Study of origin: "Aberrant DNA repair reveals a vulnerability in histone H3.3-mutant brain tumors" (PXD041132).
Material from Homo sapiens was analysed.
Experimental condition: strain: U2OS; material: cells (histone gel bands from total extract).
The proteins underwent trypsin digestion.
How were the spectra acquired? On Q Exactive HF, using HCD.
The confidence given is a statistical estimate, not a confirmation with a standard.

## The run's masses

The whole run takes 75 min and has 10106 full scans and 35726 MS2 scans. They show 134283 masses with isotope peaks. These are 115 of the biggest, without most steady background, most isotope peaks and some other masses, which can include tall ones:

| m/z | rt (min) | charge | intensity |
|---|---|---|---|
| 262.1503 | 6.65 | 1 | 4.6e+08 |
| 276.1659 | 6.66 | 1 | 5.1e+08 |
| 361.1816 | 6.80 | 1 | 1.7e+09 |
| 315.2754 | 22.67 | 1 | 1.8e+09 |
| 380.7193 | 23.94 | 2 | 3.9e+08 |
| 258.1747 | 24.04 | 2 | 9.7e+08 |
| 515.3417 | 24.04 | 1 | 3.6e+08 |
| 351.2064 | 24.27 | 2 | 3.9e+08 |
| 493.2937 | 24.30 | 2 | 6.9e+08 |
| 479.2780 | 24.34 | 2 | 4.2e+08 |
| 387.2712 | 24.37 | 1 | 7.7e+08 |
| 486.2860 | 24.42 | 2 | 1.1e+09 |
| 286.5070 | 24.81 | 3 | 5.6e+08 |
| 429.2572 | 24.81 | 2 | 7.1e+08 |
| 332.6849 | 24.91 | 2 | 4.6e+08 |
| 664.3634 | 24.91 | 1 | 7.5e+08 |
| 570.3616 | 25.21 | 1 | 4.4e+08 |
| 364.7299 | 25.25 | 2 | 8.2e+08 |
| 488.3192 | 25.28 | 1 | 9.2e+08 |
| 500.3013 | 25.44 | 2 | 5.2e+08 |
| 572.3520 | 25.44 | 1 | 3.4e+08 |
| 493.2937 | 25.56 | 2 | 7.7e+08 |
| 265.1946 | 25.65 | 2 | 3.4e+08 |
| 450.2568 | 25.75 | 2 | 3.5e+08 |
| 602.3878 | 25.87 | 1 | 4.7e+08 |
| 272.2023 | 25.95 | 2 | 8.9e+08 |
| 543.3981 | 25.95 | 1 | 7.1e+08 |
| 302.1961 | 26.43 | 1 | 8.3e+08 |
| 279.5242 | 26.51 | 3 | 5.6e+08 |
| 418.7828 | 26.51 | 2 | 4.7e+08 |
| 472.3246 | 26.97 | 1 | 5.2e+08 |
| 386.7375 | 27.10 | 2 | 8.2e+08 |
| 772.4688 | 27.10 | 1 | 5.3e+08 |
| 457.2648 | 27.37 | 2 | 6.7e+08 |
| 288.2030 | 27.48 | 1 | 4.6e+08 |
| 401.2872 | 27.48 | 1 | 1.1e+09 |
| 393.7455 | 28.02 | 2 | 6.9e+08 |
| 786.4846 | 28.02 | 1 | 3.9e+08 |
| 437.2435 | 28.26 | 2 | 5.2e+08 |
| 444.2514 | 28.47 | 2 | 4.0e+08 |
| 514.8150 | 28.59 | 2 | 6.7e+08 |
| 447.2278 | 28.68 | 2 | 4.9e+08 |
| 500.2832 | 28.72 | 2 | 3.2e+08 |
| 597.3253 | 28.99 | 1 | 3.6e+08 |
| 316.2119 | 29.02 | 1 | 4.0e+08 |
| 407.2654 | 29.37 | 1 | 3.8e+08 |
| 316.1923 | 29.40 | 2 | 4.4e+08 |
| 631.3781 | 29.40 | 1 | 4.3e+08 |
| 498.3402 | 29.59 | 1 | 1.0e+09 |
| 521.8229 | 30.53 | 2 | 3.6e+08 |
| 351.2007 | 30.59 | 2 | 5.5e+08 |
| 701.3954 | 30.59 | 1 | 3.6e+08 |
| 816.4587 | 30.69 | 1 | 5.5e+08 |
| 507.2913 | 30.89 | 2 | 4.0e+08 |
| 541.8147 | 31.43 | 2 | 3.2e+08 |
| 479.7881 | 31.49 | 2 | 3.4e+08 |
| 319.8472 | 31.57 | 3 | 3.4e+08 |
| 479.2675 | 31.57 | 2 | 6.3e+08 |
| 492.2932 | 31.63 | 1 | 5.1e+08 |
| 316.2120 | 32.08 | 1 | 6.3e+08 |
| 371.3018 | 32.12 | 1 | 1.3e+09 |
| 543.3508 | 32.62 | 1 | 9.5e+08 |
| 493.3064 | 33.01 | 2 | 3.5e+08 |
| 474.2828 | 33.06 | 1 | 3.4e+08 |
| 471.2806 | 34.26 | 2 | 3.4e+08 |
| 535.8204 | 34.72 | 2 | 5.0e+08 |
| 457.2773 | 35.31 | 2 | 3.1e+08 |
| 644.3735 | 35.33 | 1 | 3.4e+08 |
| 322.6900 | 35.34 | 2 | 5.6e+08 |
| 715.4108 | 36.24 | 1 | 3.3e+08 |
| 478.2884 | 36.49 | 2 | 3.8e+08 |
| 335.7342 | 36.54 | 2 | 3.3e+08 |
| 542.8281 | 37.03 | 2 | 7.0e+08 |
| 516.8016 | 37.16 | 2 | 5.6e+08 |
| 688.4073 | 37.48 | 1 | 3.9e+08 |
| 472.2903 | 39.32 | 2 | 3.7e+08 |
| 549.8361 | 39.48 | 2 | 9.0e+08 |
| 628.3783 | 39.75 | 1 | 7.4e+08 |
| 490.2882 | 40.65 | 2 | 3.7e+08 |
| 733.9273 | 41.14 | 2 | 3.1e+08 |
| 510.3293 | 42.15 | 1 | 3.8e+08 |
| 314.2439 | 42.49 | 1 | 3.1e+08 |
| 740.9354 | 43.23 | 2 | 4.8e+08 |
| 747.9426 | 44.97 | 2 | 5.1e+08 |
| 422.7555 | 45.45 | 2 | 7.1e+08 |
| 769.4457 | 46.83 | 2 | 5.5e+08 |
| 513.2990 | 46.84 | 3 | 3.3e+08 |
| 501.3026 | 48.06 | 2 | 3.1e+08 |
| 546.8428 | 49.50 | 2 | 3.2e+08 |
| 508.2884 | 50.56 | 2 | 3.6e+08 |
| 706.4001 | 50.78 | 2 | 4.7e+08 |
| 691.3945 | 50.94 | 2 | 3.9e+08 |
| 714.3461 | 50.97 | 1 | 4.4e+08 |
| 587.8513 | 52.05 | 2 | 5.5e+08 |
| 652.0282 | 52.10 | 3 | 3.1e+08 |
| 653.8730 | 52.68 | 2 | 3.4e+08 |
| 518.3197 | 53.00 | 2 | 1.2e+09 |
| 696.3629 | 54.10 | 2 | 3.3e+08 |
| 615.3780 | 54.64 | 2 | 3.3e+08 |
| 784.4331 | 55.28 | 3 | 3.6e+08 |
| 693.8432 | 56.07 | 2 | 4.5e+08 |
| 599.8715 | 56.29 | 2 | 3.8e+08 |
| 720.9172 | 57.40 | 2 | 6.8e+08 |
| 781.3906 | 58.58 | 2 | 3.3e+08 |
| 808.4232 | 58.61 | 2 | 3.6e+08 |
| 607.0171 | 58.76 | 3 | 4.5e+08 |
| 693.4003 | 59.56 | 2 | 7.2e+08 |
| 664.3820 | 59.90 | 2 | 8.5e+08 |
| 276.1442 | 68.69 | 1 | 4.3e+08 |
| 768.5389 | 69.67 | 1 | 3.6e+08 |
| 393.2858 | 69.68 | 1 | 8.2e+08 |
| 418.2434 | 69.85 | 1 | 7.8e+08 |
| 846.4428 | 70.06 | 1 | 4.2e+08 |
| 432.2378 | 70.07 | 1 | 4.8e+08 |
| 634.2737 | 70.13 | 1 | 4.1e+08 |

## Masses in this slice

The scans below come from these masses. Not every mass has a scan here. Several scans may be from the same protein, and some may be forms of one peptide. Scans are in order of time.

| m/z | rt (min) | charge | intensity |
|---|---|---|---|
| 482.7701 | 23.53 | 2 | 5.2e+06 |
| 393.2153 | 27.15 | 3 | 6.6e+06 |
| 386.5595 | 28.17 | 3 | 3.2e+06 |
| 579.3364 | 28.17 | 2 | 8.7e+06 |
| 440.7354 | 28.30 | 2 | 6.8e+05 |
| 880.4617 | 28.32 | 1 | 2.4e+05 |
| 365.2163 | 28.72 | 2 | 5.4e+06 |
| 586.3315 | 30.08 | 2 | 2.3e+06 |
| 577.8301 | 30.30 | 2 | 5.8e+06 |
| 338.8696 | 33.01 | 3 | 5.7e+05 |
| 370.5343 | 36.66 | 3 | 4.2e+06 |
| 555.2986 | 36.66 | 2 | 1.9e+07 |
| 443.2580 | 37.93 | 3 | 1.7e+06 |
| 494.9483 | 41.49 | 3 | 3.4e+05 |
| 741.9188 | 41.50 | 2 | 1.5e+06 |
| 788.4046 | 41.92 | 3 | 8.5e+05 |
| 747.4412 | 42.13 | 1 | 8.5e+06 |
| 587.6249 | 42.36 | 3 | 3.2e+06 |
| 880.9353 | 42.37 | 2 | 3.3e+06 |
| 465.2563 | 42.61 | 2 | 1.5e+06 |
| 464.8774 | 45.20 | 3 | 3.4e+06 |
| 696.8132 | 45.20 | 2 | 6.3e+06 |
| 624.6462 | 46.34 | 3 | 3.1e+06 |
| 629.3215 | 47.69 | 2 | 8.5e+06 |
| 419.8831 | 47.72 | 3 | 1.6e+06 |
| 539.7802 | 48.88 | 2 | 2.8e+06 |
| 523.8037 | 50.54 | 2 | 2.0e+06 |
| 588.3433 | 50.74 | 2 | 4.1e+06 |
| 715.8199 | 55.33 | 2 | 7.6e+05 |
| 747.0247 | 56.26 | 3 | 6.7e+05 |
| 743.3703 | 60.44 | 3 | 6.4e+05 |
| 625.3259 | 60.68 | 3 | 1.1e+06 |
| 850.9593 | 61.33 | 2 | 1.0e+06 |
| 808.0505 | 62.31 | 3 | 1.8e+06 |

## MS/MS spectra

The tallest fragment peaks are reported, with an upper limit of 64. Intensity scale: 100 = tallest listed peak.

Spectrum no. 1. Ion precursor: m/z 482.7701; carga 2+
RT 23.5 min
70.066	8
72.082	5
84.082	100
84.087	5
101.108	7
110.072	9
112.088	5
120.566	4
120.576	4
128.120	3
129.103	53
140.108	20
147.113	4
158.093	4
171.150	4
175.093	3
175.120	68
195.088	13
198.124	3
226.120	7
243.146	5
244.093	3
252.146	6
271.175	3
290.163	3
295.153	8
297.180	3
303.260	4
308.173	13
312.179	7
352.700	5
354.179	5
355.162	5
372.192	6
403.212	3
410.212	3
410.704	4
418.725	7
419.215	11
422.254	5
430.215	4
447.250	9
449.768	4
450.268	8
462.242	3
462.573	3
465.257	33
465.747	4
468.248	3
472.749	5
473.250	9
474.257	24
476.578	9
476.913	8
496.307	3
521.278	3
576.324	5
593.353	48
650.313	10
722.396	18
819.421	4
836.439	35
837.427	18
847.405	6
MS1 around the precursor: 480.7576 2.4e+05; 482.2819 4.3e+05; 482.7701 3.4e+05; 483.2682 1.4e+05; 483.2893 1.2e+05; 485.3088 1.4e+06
Fragment assignments:
175.120: y1
312.179: y2
593.353: y4
297.180: y4^2
722.396: y5
836.439: y6
418.725: y6^2
243.146: b2
372.192: b3
158.093: y1-17
295.153: y2-17
576.324: y4-17
352.700: y5-18^2
819.421: y6-17
410.212: y6-17^2
226.120: b2-17
354.179: b3-18
355.162: b3-17
101.108: a1
474.257: p-17^2
244.093: int(NE)
70.066: imm(P)
84.082: imm(K-17)
110.072: imm(H)
112.088: imm(R-17)
Suggested sequence: KNEPK[+56.0262]HR, probable, 90%

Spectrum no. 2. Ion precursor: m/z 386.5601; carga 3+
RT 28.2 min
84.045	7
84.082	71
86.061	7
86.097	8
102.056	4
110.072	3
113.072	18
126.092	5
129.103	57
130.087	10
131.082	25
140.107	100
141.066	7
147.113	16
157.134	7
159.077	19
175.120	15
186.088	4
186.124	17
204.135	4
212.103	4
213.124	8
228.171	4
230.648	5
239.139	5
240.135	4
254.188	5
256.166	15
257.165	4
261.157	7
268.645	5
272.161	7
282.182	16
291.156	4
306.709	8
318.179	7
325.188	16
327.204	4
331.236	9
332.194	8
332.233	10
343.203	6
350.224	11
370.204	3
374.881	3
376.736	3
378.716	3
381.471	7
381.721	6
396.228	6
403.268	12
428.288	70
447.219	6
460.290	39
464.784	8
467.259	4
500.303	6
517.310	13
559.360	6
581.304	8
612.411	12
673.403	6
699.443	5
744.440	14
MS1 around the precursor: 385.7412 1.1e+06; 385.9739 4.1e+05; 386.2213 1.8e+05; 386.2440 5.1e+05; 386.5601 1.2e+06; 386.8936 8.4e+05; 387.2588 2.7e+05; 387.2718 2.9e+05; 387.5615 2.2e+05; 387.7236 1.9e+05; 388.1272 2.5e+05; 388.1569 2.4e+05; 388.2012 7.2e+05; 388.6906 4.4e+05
Fragment assignments:
147.113: y1
332.233: y3
403.268: y4
460.290: y5
230.648: y5^2
559.360: y6
673.403: y7
744.440: y8
464.784: y9^2
500.303: y10^2
159.077: b2
129.103: y1-18
130.087: y1-17
141.066: b2-18
212.103: b3-18
396.228: b4-18
467.259: b5-18
581.304: b6-18
291.156: b6-18^2
131.082: a2
186.088: int(GAG)
327.204: int(AK[+56.0262]A)
84.082: imm(K-17)
Suggested sequence: GTAK[+56.0262]ANVGAGKK, probable, 90%

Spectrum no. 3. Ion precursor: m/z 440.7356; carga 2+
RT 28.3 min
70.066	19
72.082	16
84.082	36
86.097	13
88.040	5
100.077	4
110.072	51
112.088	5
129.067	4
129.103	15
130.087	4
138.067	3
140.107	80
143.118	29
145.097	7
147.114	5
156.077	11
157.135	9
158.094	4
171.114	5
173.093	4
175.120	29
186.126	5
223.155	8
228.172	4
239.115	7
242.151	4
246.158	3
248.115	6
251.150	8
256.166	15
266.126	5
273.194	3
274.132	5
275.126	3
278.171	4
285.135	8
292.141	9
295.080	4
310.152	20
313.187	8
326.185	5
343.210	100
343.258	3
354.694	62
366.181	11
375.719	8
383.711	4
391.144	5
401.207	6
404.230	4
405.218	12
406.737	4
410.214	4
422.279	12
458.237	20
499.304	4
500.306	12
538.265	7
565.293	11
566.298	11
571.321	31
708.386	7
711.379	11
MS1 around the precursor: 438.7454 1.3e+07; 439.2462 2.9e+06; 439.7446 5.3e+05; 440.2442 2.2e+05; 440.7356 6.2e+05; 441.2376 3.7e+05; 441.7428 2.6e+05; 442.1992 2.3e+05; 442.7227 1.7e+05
Fragment assignments:
175.120: y1
246.158: y2
343.210: y3
458.237: y4
571.321: y5
708.386: y6
354.694: y6^2
405.218: y7^2
173.093: b2
310.152: b3
538.265: b5
158.094: y1-17
326.185: y3-17
292.141: b3-18
145.097: a2
223.155: int(HL-28)
239.115: int(TH)
251.150: int(HL)
366.181: int(HLD)
70.066: imm(P)
86.097: imm(L/I)
88.040: imm(D)
110.072: imm(H)
112.088: imm(R-17)
Suggested sequence: ATHLDPAR, secure, 99%

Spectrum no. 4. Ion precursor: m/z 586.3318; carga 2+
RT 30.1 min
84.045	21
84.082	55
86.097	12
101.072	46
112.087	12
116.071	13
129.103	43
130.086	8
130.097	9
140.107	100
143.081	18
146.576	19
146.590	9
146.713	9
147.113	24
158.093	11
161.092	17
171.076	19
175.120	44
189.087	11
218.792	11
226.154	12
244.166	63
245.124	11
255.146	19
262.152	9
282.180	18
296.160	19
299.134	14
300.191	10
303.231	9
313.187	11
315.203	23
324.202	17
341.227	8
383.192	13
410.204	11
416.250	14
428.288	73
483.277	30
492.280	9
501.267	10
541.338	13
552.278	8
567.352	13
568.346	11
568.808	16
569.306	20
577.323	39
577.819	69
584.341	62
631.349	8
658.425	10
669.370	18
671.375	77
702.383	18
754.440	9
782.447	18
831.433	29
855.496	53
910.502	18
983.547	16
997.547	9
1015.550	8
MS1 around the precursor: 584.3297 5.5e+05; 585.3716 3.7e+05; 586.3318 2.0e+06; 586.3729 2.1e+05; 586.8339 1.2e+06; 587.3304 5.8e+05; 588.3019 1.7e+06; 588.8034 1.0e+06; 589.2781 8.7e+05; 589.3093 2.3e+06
Fragment assignments:
175.120: y1
262.152: y2
631.349: y5
702.383: y6
831.433: y7
341.227: b2
669.370: b5
782.447: b6
910.502: b7
997.547: b8
158.093: y1-17
245.124: y2-17
324.202: b2-17
577.323: p-18^2
577.819: p-17^2
313.187: int(AQL)
84.045: imm(E-18)
86.097: imm(L/I)
101.072: imm(Q)
112.087: imm(R-17)
Suggested sequence: K[+56.0262]REAQLQSR, favoured, 80%

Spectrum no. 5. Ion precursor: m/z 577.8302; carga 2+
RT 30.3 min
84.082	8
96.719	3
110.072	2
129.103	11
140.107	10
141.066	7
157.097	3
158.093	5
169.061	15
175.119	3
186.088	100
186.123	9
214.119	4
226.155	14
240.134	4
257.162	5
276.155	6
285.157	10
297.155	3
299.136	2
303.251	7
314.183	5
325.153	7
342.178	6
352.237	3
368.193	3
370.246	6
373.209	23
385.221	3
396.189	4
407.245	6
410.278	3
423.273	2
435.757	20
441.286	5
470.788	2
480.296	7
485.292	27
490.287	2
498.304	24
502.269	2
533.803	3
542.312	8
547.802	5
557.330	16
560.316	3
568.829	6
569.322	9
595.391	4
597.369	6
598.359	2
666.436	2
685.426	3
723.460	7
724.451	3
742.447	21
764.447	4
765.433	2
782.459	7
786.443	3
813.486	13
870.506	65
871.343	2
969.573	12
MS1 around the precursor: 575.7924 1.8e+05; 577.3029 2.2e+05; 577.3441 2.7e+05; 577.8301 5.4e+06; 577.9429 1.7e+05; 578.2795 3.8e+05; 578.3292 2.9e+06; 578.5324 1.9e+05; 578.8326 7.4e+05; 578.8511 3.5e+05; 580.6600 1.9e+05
Fragment assignments:
276.155: y2
373.209: y3
557.330: y4
685.426: y5
742.447: y6
813.486: y7
407.245: y7^2
870.506: y8
435.757: y8^2
969.573: y9
485.292: y9^2
542.312: y10^2
186.088: b2
285.157: b3
342.178: b4
782.459: b8
533.803: y10-17^2
169.061: b2-17
325.153: b4-17
396.189: b5-17
764.447: b8-18
765.433: b8-17
158.093: a2
257.162: a3
314.183: a4
568.829: p-18^2
569.322: p-17^2
129.103: int(VG-28)
157.097: int(VG)
186.123: int(GK)
214.119: int(NV)
226.155: int(PK)
370.246: int(GKK[+56.0262])
410.278: int(KK[+56.0262]P)
441.286: int(AGKK[+56.0262])
84.082: imm(K-17)
Suggested sequence: ANVGAGKK[+56.0262]PKE, probable, 90%

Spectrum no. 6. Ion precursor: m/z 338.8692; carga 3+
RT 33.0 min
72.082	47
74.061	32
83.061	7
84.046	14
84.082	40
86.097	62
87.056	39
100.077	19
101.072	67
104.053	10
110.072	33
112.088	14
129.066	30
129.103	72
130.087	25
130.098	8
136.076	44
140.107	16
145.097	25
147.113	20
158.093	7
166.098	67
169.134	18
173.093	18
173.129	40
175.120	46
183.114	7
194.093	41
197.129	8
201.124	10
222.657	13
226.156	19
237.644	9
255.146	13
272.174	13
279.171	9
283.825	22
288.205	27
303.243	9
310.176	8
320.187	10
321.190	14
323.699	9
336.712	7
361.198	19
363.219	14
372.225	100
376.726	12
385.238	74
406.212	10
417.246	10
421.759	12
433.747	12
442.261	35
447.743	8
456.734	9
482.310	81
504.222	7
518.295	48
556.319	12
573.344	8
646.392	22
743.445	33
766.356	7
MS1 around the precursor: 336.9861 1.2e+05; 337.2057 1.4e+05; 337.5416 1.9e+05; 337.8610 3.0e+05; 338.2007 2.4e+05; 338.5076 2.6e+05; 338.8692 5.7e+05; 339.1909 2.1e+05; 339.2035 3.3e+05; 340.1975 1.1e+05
Fragment assignments:
175.120: y1
288.205: y2
417.246: y3
518.295: y4
646.392: y5
323.699: y5^2
743.445: y6
372.225: y6^2
421.759: y7^2
173.093: b2
158.093: y1-17
363.219: y6-18^2
145.097: a2
72.082: imm(V)
74.061: imm(T)
84.046: imm(E-18)
84.082: imm(K-17)
86.097: imm(L/I)
112.088: imm(R-17)
Suggested sequence: ATVPKTEIR, secure, 99%

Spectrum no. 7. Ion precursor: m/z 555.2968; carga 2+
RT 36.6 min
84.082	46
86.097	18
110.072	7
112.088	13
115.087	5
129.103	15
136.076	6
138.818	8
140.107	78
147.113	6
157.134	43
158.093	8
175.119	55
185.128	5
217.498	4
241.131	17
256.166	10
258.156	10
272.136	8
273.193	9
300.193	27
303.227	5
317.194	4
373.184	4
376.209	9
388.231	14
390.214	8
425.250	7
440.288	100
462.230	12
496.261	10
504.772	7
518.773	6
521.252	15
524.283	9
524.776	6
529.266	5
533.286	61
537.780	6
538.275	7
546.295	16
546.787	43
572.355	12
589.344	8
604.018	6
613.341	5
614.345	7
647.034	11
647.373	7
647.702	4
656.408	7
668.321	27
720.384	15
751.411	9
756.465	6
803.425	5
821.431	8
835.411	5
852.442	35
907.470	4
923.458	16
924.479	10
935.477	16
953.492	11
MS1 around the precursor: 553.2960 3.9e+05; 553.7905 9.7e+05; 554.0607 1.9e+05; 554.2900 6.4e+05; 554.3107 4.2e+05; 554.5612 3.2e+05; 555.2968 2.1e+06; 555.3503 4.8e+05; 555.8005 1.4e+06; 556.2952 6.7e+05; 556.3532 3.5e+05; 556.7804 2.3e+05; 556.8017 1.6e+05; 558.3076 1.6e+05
Fragment assignments:
175.119: y1
390.214: y3
521.252: y4
668.321: y5
852.442: y6
504.772: y7^2
258.156: b2
589.344: b4
720.384: b5
821.431: b6
935.477: b7
158.093: y1-17
272.136: y2-17
373.184: y3-17
835.411: y6-17
496.261: y7-17^2
241.131: b2-17
425.250: b3-17
803.425: b6-18
546.295: p-18^2
546.787: p-17^2
112.088: imm(R-17)
Suggested sequence: TRK[+56.0262]FMTNR, probable, 90%

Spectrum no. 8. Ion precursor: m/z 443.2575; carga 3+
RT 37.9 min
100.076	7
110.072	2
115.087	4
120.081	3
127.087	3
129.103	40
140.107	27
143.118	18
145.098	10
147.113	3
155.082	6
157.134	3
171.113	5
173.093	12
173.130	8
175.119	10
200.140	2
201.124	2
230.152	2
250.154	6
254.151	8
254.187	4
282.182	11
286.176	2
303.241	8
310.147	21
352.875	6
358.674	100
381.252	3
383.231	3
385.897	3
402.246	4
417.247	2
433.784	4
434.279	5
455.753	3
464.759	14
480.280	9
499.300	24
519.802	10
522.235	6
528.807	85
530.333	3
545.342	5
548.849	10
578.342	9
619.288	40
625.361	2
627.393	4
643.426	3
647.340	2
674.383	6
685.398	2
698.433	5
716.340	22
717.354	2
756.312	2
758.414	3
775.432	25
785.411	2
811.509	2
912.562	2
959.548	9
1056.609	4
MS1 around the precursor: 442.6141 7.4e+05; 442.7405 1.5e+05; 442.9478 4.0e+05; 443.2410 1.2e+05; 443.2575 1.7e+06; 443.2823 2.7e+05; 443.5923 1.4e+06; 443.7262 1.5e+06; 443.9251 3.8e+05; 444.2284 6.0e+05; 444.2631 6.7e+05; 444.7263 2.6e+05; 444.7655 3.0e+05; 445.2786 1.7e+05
Relative to scan 6, this peptide measures about 313.16 Da heavier. Recurring here: that scan's b2. Shifted by that mass, divided by the ion's charge: that scan's y5 to 959.548 (y7 here), y5^2 to 480.280 (y7^2 here), y6 to 1056.609 (y8 here), y6^2 to 528.807 (y8^2 here), y7^2 to 578.342 (y9^2 here).
Fragment assignments:
147.113: y1
545.342: y4
674.383: y5
775.432: y6
959.548: y7
480.280: y7^2
1056.609: y8
528.807: y8^2
352.875: y8^3
578.342: y9^2
385.897: y9^3
173.093: b2
129.103: y1-18
758.414: y6-17
519.802: y8-18^2
155.082: b2-18
254.151: b3-18
145.098: a2
381.252: int(VPK[+56.0262])
383.231: int(PK[+56.0262]T)
625.361: int(PK[+56.0262]TEI)
Suggested sequence: ATVPK[+56.0262]TEIREK, probable, 90%

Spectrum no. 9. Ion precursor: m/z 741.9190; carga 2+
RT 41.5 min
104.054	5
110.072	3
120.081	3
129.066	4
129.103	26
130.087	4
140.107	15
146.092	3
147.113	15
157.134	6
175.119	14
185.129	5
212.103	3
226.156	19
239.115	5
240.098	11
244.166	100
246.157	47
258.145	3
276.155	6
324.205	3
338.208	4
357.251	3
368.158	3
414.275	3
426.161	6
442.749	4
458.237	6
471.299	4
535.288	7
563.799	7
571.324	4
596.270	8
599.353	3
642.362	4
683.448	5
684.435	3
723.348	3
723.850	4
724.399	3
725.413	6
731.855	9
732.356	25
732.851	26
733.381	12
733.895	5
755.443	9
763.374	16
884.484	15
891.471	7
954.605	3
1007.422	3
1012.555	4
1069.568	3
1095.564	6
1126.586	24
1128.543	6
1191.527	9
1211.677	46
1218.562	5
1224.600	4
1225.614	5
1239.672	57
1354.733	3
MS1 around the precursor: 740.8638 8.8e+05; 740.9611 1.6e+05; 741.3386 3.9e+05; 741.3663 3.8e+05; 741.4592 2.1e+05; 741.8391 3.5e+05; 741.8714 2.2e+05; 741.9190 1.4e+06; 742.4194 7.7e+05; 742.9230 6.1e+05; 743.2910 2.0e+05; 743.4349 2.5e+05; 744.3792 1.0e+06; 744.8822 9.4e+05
Fragment assignments:
147.113: y1
244.166: y2
357.251: y3
414.275: y4
471.299: y5
599.353: y6
571.324: b4
642.362: b5
755.443: b6
884.484: b7
442.749: b7^2
1012.555: b8
1069.568: b9
535.288: b9^2
1126.586: b10
563.799: b10^2
1239.672: b11
129.103: y1-18
130.087: y1-17
226.156: y2-18
324.205: b2-17
157.134: a1
1211.677: a11
185.129: int(AL)
458.237: int(RTEA)
Suggested sequence: K[+56.0262]RTEALEQGGLPK, probable, 85%

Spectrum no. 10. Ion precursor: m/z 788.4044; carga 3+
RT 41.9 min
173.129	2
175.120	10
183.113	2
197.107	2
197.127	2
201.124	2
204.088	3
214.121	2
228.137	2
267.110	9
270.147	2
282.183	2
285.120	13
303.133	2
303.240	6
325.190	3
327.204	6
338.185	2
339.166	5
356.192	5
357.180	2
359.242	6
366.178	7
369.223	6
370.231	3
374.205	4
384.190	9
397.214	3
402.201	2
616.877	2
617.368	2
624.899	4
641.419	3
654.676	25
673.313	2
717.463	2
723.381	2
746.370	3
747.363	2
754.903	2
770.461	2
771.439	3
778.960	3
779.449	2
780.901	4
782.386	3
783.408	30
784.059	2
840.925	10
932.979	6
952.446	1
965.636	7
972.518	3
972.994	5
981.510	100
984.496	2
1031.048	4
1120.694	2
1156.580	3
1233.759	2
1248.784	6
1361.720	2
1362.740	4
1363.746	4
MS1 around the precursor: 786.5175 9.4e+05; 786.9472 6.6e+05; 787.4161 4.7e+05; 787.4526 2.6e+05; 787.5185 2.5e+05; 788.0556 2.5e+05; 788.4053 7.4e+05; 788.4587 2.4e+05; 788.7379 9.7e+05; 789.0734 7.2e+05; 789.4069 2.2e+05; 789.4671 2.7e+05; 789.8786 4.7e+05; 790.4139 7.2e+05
Fragment assignments:
175.120: y1
359.242: y2
746.370: y5
1156.580: y9
754.903: y12^2
783.408: y13^2
840.925: y14^2
932.979: y15^2
981.510: y16^2
1031.048: y17^2
303.133: b4
402.201: b5
972.518: y16-18^2
972.994: y16-17^2
285.120: b4-18
384.190: b5-18
374.205: a5
173.129: int(TV-28)
183.113: int(TV-18)
201.124: int(TV)
282.183: int(PK[+56.0262])
357.180: int(K[+56.0262]DG)
Suggested sequence: GGSTVPK[+56.0262]DGPVRPQNAEEEK[+56.0262]R, probable, 90%

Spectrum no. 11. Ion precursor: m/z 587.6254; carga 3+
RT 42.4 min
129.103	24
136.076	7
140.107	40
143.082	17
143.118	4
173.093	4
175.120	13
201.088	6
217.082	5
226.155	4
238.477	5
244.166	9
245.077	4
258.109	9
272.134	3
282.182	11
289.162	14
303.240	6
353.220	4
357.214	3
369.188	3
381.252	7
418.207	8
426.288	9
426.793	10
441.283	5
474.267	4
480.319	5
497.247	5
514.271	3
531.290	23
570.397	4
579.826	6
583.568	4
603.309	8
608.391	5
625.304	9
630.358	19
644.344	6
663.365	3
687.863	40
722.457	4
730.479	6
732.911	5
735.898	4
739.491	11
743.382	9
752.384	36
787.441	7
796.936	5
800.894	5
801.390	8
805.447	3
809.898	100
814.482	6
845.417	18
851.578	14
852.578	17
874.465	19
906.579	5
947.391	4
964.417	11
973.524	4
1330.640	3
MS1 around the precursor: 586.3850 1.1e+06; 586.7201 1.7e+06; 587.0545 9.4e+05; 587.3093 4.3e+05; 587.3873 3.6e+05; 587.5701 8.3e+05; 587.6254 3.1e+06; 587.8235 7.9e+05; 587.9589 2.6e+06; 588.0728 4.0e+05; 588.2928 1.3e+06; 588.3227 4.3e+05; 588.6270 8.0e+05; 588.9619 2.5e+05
Fragment assignments:
175.120: y1
289.162: y2
418.207: y3
531.290: y4
630.358: y5
814.482: y6
579.826: y9^2
644.344: y10^2
687.863: y11^2
752.384: y12^2
809.898: y13^2
845.417: y14^2
143.082: b2
258.109: b3
947.391: b9
272.134: y2-17
743.382: y12-18^2
800.894: y13-18^2
801.390: y13-17^2
217.082: int(ES)
245.077: int(DE)
Suggested sequence: AADESERGMK[+56.0262]VIENR, probable, 90%

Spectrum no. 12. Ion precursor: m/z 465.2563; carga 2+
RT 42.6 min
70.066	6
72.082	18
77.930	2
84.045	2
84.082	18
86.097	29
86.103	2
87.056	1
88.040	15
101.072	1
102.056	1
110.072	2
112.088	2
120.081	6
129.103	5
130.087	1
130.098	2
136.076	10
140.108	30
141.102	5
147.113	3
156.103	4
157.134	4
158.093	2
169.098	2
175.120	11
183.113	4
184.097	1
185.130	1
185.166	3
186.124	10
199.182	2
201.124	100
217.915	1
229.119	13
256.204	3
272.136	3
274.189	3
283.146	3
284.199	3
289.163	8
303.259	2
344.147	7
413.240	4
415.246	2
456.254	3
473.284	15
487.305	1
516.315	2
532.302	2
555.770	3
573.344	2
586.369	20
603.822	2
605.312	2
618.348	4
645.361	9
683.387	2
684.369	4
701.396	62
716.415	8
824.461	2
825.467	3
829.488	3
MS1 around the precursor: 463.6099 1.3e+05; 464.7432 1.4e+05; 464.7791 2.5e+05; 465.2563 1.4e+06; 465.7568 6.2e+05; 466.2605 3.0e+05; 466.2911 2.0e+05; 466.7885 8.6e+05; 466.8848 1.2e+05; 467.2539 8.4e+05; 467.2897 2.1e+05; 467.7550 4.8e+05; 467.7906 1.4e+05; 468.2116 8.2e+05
Fragment assignments:
175.120: y1
289.163: y2
473.284: y3
586.369: y4
701.396: y5
229.119: b2
344.147: b3
158.093: y1-17
272.136: y2-17
683.387: y5-18
684.369: y5-17
88.040: a1
201.124: a2
456.254: p-18^2
413.240: int(DLK[+56.0262])
86.097: imm(L/I)
87.056: imm(N)
112.088: imm(R-17)
Suggested sequence: DIDLK[+56.0262]NR, probable, 90%

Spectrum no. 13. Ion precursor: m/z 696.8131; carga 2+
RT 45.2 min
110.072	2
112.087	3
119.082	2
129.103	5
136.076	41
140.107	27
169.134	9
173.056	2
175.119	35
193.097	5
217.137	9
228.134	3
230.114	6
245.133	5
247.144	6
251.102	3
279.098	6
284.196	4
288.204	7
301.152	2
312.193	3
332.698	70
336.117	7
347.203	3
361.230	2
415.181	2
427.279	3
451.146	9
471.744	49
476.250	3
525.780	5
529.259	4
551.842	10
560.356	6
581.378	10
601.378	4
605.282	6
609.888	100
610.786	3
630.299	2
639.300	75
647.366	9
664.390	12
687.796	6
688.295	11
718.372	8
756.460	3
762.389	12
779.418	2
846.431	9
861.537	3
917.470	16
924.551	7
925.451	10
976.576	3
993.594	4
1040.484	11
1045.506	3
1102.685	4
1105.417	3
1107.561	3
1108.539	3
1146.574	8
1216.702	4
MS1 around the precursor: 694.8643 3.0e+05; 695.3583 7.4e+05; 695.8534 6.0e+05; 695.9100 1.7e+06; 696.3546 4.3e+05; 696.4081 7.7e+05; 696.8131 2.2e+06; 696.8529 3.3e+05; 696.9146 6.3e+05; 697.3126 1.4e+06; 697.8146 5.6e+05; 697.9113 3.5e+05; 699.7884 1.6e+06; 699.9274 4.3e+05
Fragment assignments:
175.119: y1
288.204: y2
664.390: y5
332.698: y5^2
779.418: y6
471.744: y7^2
529.259: y8^2
610.786: y9^2
639.300: y10^2
173.056: b2
336.117: b3
451.146: b4
1105.417: b9
427.279: y3-17
647.366: y5-17
762.389: y6-17
925.451: y7-17
1040.484: y8-17
630.299: y10-18^2
688.295: p-17^2
251.102: int(YD-28)
279.098: int(YD)
112.087: imm(R-17)
136.076: imm(Y)
Suggested sequence: DGYDYDGYRLR, secure, 99%

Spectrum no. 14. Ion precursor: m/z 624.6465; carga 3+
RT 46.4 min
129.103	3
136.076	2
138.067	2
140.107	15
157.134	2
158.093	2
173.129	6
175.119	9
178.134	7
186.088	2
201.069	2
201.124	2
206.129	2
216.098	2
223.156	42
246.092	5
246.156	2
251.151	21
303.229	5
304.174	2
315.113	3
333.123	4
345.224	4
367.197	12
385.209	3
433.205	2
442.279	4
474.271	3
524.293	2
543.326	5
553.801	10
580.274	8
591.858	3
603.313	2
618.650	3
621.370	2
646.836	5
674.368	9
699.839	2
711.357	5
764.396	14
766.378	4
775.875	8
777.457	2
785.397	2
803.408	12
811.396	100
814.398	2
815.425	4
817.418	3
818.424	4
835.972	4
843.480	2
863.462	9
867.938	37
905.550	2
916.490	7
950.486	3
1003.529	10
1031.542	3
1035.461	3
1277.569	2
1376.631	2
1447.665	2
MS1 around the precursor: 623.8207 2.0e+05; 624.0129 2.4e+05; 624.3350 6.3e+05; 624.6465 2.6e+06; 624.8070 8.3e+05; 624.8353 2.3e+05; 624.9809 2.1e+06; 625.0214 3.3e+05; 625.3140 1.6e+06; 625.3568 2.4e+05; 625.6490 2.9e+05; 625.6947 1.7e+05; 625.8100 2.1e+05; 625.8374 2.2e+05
Fragment assignments:
175.119: y1
246.156: y2
345.224: y3
474.271: y4
603.313: y5
766.378: y6
950.486: y7
553.801: y8^2
646.836: y10^2
711.357: y11^2
775.875: y12^2
811.396: y13^2
867.938: y14^2
251.151: b2
580.274: b5
699.839: b11^2
158.093: y1-17
304.174: b3-18
223.156: a2
618.650: p-18^3
136.076: imm(Y)
Suggested sequence: HIAEEADRK[+56.0262]YEEVAR, probable, 90%

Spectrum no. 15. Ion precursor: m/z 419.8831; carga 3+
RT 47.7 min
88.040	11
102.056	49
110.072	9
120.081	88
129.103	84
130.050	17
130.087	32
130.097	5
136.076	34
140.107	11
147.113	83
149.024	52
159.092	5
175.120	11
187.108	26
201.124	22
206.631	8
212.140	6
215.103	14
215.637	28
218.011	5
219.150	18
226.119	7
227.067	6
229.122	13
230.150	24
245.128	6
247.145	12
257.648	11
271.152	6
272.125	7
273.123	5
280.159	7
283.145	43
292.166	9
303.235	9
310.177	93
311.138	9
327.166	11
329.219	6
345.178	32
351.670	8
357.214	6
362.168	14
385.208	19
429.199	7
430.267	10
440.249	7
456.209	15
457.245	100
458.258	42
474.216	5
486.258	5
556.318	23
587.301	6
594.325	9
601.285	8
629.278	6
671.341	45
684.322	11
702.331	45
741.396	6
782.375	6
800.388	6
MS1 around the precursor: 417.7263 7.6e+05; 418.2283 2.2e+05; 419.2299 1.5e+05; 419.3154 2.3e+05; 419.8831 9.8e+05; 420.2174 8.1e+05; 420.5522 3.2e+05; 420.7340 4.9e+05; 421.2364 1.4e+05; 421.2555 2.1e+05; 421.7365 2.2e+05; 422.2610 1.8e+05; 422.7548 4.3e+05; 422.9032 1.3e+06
Fragment assignments:
147.113: y1
310.177: y2
457.245: y3
556.318: y4
671.341: y5
800.388: y6
230.150: b2
345.178: b3
458.258: b4
587.301: b5
702.331: b6
351.670: b6^2
129.103: y1-18
130.087: y1-17
292.166: y2-18
782.375: y6-18
212.140: b2-18
327.166: b3-18
440.249: b4-18
684.322: b6-18
430.267: a4
187.108: int(DV-28)
215.103: int(DV)
219.150: int(VF-28)
247.145: int(VF)
283.145: int(FY-28)
311.138: int(FY)
357.214: int(KDI)
486.258: int(KDIE)
88.040: imm(D)
102.056: imm(E)
120.081: imm(F)
136.076: imm(Y)
Suggested sequence: TKDIEDVFYK, secure, 99%

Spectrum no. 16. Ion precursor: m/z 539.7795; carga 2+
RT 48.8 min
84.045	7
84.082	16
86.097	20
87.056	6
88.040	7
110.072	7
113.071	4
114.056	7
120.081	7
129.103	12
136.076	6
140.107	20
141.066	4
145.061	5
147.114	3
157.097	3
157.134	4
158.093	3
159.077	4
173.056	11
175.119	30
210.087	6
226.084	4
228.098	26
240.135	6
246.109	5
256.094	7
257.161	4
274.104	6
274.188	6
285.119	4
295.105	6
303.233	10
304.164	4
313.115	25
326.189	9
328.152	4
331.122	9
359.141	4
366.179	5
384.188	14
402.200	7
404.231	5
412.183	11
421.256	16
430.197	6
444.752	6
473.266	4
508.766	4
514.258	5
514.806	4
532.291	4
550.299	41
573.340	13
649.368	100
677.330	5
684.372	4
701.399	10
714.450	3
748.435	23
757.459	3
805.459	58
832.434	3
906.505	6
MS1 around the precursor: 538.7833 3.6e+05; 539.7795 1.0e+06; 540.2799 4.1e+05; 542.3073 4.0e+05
Fragment assignments:
175.119: y1
274.188: y2
421.256: y3
550.299: y4
649.368: y5
748.435: y6
805.459: y7
906.505: y8
173.056: b2
274.104: b3
331.122: b4
430.197: b5
158.093: y1-17
257.161: y2-17
404.231: y3-17
532.291: y4-18
444.752: y8-18^2
473.266: y9-18^2
256.094: b3-18
313.115: b4-18
412.183: b5-18
88.040: a1
145.061: a2
246.109: a3
402.200: a5
129.103: int(GV-28)
141.066: int(GT-18)
157.097: int(GV)
159.077: int(GT)
84.045: imm(E-18)
120.081: imm(F)
Suggested sequence: DGTGVVEFVR, secure, 99%

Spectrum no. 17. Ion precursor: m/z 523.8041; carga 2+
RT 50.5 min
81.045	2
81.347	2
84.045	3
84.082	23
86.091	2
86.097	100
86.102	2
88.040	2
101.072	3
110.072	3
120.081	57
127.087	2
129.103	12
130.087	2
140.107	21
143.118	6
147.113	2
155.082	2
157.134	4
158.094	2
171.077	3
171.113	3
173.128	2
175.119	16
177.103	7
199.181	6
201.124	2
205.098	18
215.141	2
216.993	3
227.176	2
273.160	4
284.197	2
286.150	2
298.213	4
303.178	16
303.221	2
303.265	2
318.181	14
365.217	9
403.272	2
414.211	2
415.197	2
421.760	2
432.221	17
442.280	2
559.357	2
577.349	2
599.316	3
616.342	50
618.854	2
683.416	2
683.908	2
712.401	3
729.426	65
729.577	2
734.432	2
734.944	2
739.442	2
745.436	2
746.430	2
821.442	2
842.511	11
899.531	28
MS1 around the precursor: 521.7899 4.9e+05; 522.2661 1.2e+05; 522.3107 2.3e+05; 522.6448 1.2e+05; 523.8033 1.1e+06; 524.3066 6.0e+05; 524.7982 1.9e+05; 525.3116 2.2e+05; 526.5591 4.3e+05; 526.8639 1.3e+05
Fragment assignments:
175.119: y1
303.178: y2
432.221: y3
616.342: y4
729.426: y5
365.217: y5^2
842.511: y6
421.760: y6^2
899.531: y7
205.098: b2
318.181: b3
158.094: y1-17
286.150: y2-17
414.211: y3-18
415.197: y3-17
599.316: y4-17
712.401: y5-17
177.103: a2
143.118: int(GI-28)
171.113: int(GI)
199.181: int(IL-28)
227.176: int(IL)
284.197: int(GIL)
298.213: int(LK[+56.0262])
84.045: imm(E-18)
86.097: imm(L/I)
101.072: imm(Q)
120.081: imm(F)
Suggested sequence: FGILK[+56.0262]EQR, probable, 90%

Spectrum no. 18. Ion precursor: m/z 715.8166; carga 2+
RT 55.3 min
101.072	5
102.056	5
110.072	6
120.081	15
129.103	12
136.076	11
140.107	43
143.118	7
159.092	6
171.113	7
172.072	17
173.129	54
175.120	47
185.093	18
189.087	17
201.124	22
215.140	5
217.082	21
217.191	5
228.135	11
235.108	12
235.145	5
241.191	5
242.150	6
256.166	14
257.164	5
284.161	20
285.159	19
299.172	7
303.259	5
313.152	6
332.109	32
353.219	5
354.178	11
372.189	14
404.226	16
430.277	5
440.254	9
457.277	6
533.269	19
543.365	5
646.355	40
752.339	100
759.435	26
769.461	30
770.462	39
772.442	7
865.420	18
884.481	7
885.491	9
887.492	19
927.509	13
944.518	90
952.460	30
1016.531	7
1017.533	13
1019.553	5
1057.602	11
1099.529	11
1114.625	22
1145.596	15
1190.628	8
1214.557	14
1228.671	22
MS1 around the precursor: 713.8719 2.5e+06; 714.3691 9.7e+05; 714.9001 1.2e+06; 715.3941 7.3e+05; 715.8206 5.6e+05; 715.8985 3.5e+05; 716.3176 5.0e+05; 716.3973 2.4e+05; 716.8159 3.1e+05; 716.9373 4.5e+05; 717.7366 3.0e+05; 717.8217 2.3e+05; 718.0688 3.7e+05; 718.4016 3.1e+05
Fragment assignments:
175.120: y1
752.339: y6
865.420: y7
952.460: y8
1099.529: y9
1214.557: y10
217.082: b2
332.109: b3
189.087: a2
102.056: imm(E)
120.081: imm(F)
136.076: imm(Y)
Suggested sequence: SEDFSLPAYMDR, secure, 99%

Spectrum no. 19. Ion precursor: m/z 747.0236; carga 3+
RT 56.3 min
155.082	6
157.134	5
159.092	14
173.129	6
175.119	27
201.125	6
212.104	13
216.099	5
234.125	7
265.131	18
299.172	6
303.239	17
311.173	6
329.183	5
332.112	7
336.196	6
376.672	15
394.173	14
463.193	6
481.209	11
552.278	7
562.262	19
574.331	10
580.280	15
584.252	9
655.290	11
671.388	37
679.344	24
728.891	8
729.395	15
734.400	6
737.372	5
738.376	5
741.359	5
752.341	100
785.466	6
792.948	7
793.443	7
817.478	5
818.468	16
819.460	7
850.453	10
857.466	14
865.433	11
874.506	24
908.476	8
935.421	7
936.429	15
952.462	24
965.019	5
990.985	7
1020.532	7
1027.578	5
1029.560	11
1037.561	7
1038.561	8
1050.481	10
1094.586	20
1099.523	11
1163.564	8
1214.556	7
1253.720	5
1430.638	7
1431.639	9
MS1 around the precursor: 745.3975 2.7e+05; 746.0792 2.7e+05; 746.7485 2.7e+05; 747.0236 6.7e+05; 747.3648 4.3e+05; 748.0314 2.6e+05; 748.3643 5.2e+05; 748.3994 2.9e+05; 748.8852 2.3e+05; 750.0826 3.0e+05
Fragment assignments:
175.119: y1
584.252: y4
655.290: y5
752.341: y6
376.672: y6^2
865.433: y7
952.462: y8
1099.523: y9
1214.556: y10
1430.638: y12
935.421: y8-17
332.112: int(SED)
936.429: y8-17 iso1
1431.639: y12 iso1
Suggested sequence: AHESVVK[+56.0262]SEDFSLPAYMDR selected as M+2, probable, 90%

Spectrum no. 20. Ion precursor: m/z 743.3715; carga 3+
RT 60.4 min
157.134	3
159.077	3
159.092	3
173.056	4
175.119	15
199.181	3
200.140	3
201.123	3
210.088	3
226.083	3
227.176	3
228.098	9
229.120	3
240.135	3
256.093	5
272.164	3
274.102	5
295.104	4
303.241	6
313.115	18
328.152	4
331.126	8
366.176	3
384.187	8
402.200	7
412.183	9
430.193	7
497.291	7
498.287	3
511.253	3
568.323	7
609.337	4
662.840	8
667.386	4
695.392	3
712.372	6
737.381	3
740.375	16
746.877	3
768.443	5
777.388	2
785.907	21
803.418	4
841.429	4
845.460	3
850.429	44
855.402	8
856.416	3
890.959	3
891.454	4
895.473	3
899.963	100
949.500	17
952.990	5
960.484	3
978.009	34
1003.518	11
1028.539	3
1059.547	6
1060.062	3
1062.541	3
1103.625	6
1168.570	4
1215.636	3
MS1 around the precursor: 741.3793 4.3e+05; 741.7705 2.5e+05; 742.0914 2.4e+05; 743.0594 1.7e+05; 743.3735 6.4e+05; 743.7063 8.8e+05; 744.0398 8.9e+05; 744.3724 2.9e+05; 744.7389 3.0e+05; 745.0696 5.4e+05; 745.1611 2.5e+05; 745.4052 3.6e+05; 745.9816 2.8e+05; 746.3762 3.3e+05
Compared with scan 16, the neutral mass is about 1149.55 Da heavier. The peaks in common include that scan's b2, b3, b4, b5 and y1.
Fragment assignments:
175.119: y1
609.337: y5
740.375: y6
855.402: y7
1168.570: y9
662.840: y10^2
712.372: y11^2
785.907: y12^2
850.429: y13^2
899.963: y14^2
949.500: y15^2
978.009: y16^2
1028.539: y17^2
173.056: b2
274.102: b3
331.126: b4
430.193: b5
777.388: y12-17^2
841.429: y13-18^2
890.959: y14-18^2
891.454: y14-17^2
256.093: b3-18
313.115: b4-18
412.183: b5-18
511.253: b6-18
402.200: a5
159.077: int(GT)
201.123: int(VE-28)
229.120: int(VE)
Suggested sequence: DGTGVVEFVRK[+56.0262]EDMTYAVR, probable, 85%

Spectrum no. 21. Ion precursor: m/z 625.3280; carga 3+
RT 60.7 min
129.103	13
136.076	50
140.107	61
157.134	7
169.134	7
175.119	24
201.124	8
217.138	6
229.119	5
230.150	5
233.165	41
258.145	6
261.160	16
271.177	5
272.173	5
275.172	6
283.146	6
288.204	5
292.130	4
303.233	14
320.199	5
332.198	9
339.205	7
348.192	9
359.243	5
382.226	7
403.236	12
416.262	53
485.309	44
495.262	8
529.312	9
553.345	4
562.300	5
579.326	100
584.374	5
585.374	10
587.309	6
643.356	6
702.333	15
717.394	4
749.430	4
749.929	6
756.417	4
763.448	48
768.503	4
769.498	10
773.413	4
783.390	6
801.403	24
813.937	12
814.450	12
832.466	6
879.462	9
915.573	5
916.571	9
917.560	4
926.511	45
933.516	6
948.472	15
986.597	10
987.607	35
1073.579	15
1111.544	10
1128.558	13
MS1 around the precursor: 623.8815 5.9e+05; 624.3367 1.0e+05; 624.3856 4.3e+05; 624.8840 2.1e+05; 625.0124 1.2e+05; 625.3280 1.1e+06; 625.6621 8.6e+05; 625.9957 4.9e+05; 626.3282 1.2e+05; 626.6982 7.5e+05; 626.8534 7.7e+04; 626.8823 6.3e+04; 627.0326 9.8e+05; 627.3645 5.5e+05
Against scan 15, this peptide measures about 616.33 Da heavier. The peaks in common include scan 15's b2, b5 and b6. Moved by the same mass: that scan's y1 to 763.448 (y6 here), y2 to 926.511 (y7 here), y3 to 1073.579 (y8 here).
Fragment assignments:
175.119: y1
288.204: y2
359.243: y3
416.262: y4
579.326: y5
763.448: y6
382.226: y6^2
926.511: y7
1073.579: y8
230.150: b2
587.309: b5
702.333: b6
801.403: b7
948.472: b8
1111.544: b9
271.177: y2-17
562.300: y5-17
783.390: b7-18
201.124: int(DI-28)
229.119: int(DI)
292.130: int(YGA)
320.199: int(YK[+56.0262]-28)
348.192: int(YK[+56.0262])
495.262: int(FYK[+56.0262])
136.076: imm(Y)
Suggested sequence: TKDIEDVFYK[+56.0262]YGAIR, probable, 90%

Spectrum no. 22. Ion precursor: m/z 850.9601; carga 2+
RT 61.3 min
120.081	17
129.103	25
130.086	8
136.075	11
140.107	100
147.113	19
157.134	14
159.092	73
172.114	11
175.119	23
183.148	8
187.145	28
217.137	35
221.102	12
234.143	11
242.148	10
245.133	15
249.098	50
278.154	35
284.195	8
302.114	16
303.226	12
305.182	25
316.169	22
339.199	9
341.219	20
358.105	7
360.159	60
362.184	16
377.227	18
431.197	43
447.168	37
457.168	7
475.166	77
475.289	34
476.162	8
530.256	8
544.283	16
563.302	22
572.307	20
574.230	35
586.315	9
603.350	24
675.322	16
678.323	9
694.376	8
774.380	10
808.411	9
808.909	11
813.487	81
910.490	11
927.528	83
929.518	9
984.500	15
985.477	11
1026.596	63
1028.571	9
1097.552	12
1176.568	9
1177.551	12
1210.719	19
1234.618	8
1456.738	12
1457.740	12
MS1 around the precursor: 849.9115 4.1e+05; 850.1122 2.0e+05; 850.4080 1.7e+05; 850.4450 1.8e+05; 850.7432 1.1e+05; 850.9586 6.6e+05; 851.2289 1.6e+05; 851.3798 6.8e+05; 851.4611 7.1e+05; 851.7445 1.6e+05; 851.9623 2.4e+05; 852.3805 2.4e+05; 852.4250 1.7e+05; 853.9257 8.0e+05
Fragment assignments:
147.113: y1
234.143: y2
305.182: y3
475.289: y5
603.350: y6
813.487: y8
927.528: y9
1026.596: y10
1210.719: y11
245.133: b2
360.159: b3
675.322: b5
985.477: b8
129.103: y1-18
130.086: y1-17
586.315: y6-17
217.137: a2
431.197: int(DMK[+56.0262])
544.283: int(LDMK[+56.0262])
Suggested sequence: MLDMK[+56.0262]VNPIQGLASK, probable, 90%

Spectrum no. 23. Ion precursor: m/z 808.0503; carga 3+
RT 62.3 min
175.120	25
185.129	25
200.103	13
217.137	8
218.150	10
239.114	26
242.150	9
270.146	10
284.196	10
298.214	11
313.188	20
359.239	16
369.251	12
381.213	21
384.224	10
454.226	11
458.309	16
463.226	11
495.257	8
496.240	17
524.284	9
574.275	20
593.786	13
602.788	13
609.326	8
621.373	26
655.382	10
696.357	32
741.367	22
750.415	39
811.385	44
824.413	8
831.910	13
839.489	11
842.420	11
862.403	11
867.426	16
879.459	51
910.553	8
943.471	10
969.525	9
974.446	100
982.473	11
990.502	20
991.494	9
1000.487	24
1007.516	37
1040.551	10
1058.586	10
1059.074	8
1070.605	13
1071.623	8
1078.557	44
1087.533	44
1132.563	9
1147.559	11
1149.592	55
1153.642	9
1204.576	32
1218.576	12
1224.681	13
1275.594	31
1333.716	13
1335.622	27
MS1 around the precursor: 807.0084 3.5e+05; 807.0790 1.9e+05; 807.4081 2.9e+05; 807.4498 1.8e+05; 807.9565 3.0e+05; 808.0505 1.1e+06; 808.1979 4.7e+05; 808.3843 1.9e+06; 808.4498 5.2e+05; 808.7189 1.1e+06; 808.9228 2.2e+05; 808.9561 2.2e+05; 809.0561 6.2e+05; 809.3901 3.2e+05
Fragment assignments:
218.150: y2
381.213: y3
496.240: y4
609.326: y5
696.357: y6
811.385: y7
974.446: y8
1087.533: y9
1218.576: y10
1275.594: y11
239.114: b2
741.367: b7
842.420: b8
943.471: b9
1000.487: b10
1147.559: b11
574.275: b11^2
1204.576: b12
602.788: b12^2
1335.622: b13
824.413: b8-18
463.226: b9-18^2
982.473: b10-18
593.786: b12-18^2
242.150: int(GK[+56.0262])
Suggested sequence: THFGGGK[+56.0262]TTGFGMIYDSLDYAK, probable, 90%

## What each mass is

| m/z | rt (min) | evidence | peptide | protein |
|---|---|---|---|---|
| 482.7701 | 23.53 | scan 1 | KNEPK[+56.0262]HR | RPS24 |
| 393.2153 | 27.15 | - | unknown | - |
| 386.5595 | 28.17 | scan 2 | GTAK[+56.0262]ANVGAGKK | RPS24 |
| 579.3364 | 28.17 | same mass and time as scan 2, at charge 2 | GTAK[+56.0262]ANVGAGKK | RPS24 |
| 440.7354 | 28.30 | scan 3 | ATHLDPAR | EZHIP |
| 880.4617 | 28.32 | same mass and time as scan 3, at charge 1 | ATHLDPAR | EZHIP |
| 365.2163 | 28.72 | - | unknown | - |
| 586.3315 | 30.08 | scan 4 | K[+56.0262]REAQLQSR (uncertain) | MRPL55, if the peptide is right |
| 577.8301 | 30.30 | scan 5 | ANVGAGKK[+56.0262]PKE | RPS24 |
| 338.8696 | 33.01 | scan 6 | ATVPKTEIR | RPS24 |
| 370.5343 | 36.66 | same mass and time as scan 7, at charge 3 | TRK[+56.0262]FMTNR | RPS24 |
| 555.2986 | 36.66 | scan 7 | TRK[+56.0262]FMTNR | RPS24 |
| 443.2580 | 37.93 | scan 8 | ATVPK[+56.0262]TEIREK | RPS24 |
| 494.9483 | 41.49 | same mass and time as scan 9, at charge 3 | K[+56.0262]RTEALEQGGLPK | CDK7 |
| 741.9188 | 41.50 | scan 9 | K[+56.0262]RTEALEQGGLPK | CDK7 |
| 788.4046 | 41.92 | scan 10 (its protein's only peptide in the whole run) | GGSTVPK[+56.0262]DGPVRPQNAEEEK[+56.0262]R | SLC39A7 (rests on one peptide) |
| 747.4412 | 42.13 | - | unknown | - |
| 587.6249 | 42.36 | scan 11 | AADESERGMK[+56.0262]VIENR | TPM4 (or a close relative) |
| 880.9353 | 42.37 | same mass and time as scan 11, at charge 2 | AADESERGMK[+56.0262]VIENR | TPM4 (or a close relative) |
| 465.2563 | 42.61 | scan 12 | DIDLK[+56.0262]NR | SRSF1 |
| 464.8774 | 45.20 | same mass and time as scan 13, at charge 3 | DGYDYDGYRLR | SRSF1 |
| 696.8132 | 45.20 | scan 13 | DGYDYDGYRLR | SRSF1 |
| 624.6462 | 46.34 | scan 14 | HIAEEADRK[+56.0262]YEEVAR | TPM4 (or a close relative) |
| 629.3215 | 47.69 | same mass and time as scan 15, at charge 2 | TKDIEDVFYK | SRSF1 |
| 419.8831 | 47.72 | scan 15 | TKDIEDVFYK | SRSF1 |
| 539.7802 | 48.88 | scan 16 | DGTGVVEFVR | SRSF1 |
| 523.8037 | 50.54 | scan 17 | FGILK[+56.0262]EQR | FYTTD1 |
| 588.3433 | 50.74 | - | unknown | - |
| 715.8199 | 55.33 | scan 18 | SEDFSLPAYMDR | COX4I1 |
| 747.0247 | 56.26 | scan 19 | AHESVVK[+56.0262]SEDFSLPAYMDR selected as M+2 | COX4I1 |
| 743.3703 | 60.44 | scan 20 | DGTGVVEFVRK[+56.0262]EDMTYAVR | SRSF1 |
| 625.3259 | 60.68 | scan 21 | TKDIEDVFYK[+56.0262]YGAIR | SRSF1 |
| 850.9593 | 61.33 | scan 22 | MLDMK[+56.0262]VNPIQGLASK | COX4I1 |
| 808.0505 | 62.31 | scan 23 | THFGGGK[+56.0262]TTGFGMIYDSLDYAK | RPS24 |

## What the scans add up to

- Scans 1, 2, 5, 6, 7, 8 and 23: 7 peptides of Small ribosomal subunit protein eS24 (RPS24, P62847). These scans cover residues 9-16, 33-43, 62-90 and 119-133 of its 133 residues.
- Scans 11 and 14: 2 peptides of Tropomyosin alpha-4 chain (TPM4, P67936). These scans cover residues 83-97 and 117-131 of its 248 residues. Each could also come from a close relative.
- Scans 12, 13, 15, 16, 20 and 21: 6 peptides of Serine/arginine-rich splicing factor 1 (SRSF1, Q07955). These scans cover residues 29-50, 75-85 and 155-173 of its 248 residues.
- Scans 18, 19 and 22: 3 peptides of Cytochrome c oxidase subunit 4 isoform 1, mitochondrial (COX4I1, P13073). These scans cover residues 23-41 and 145-159 of its 169 residues.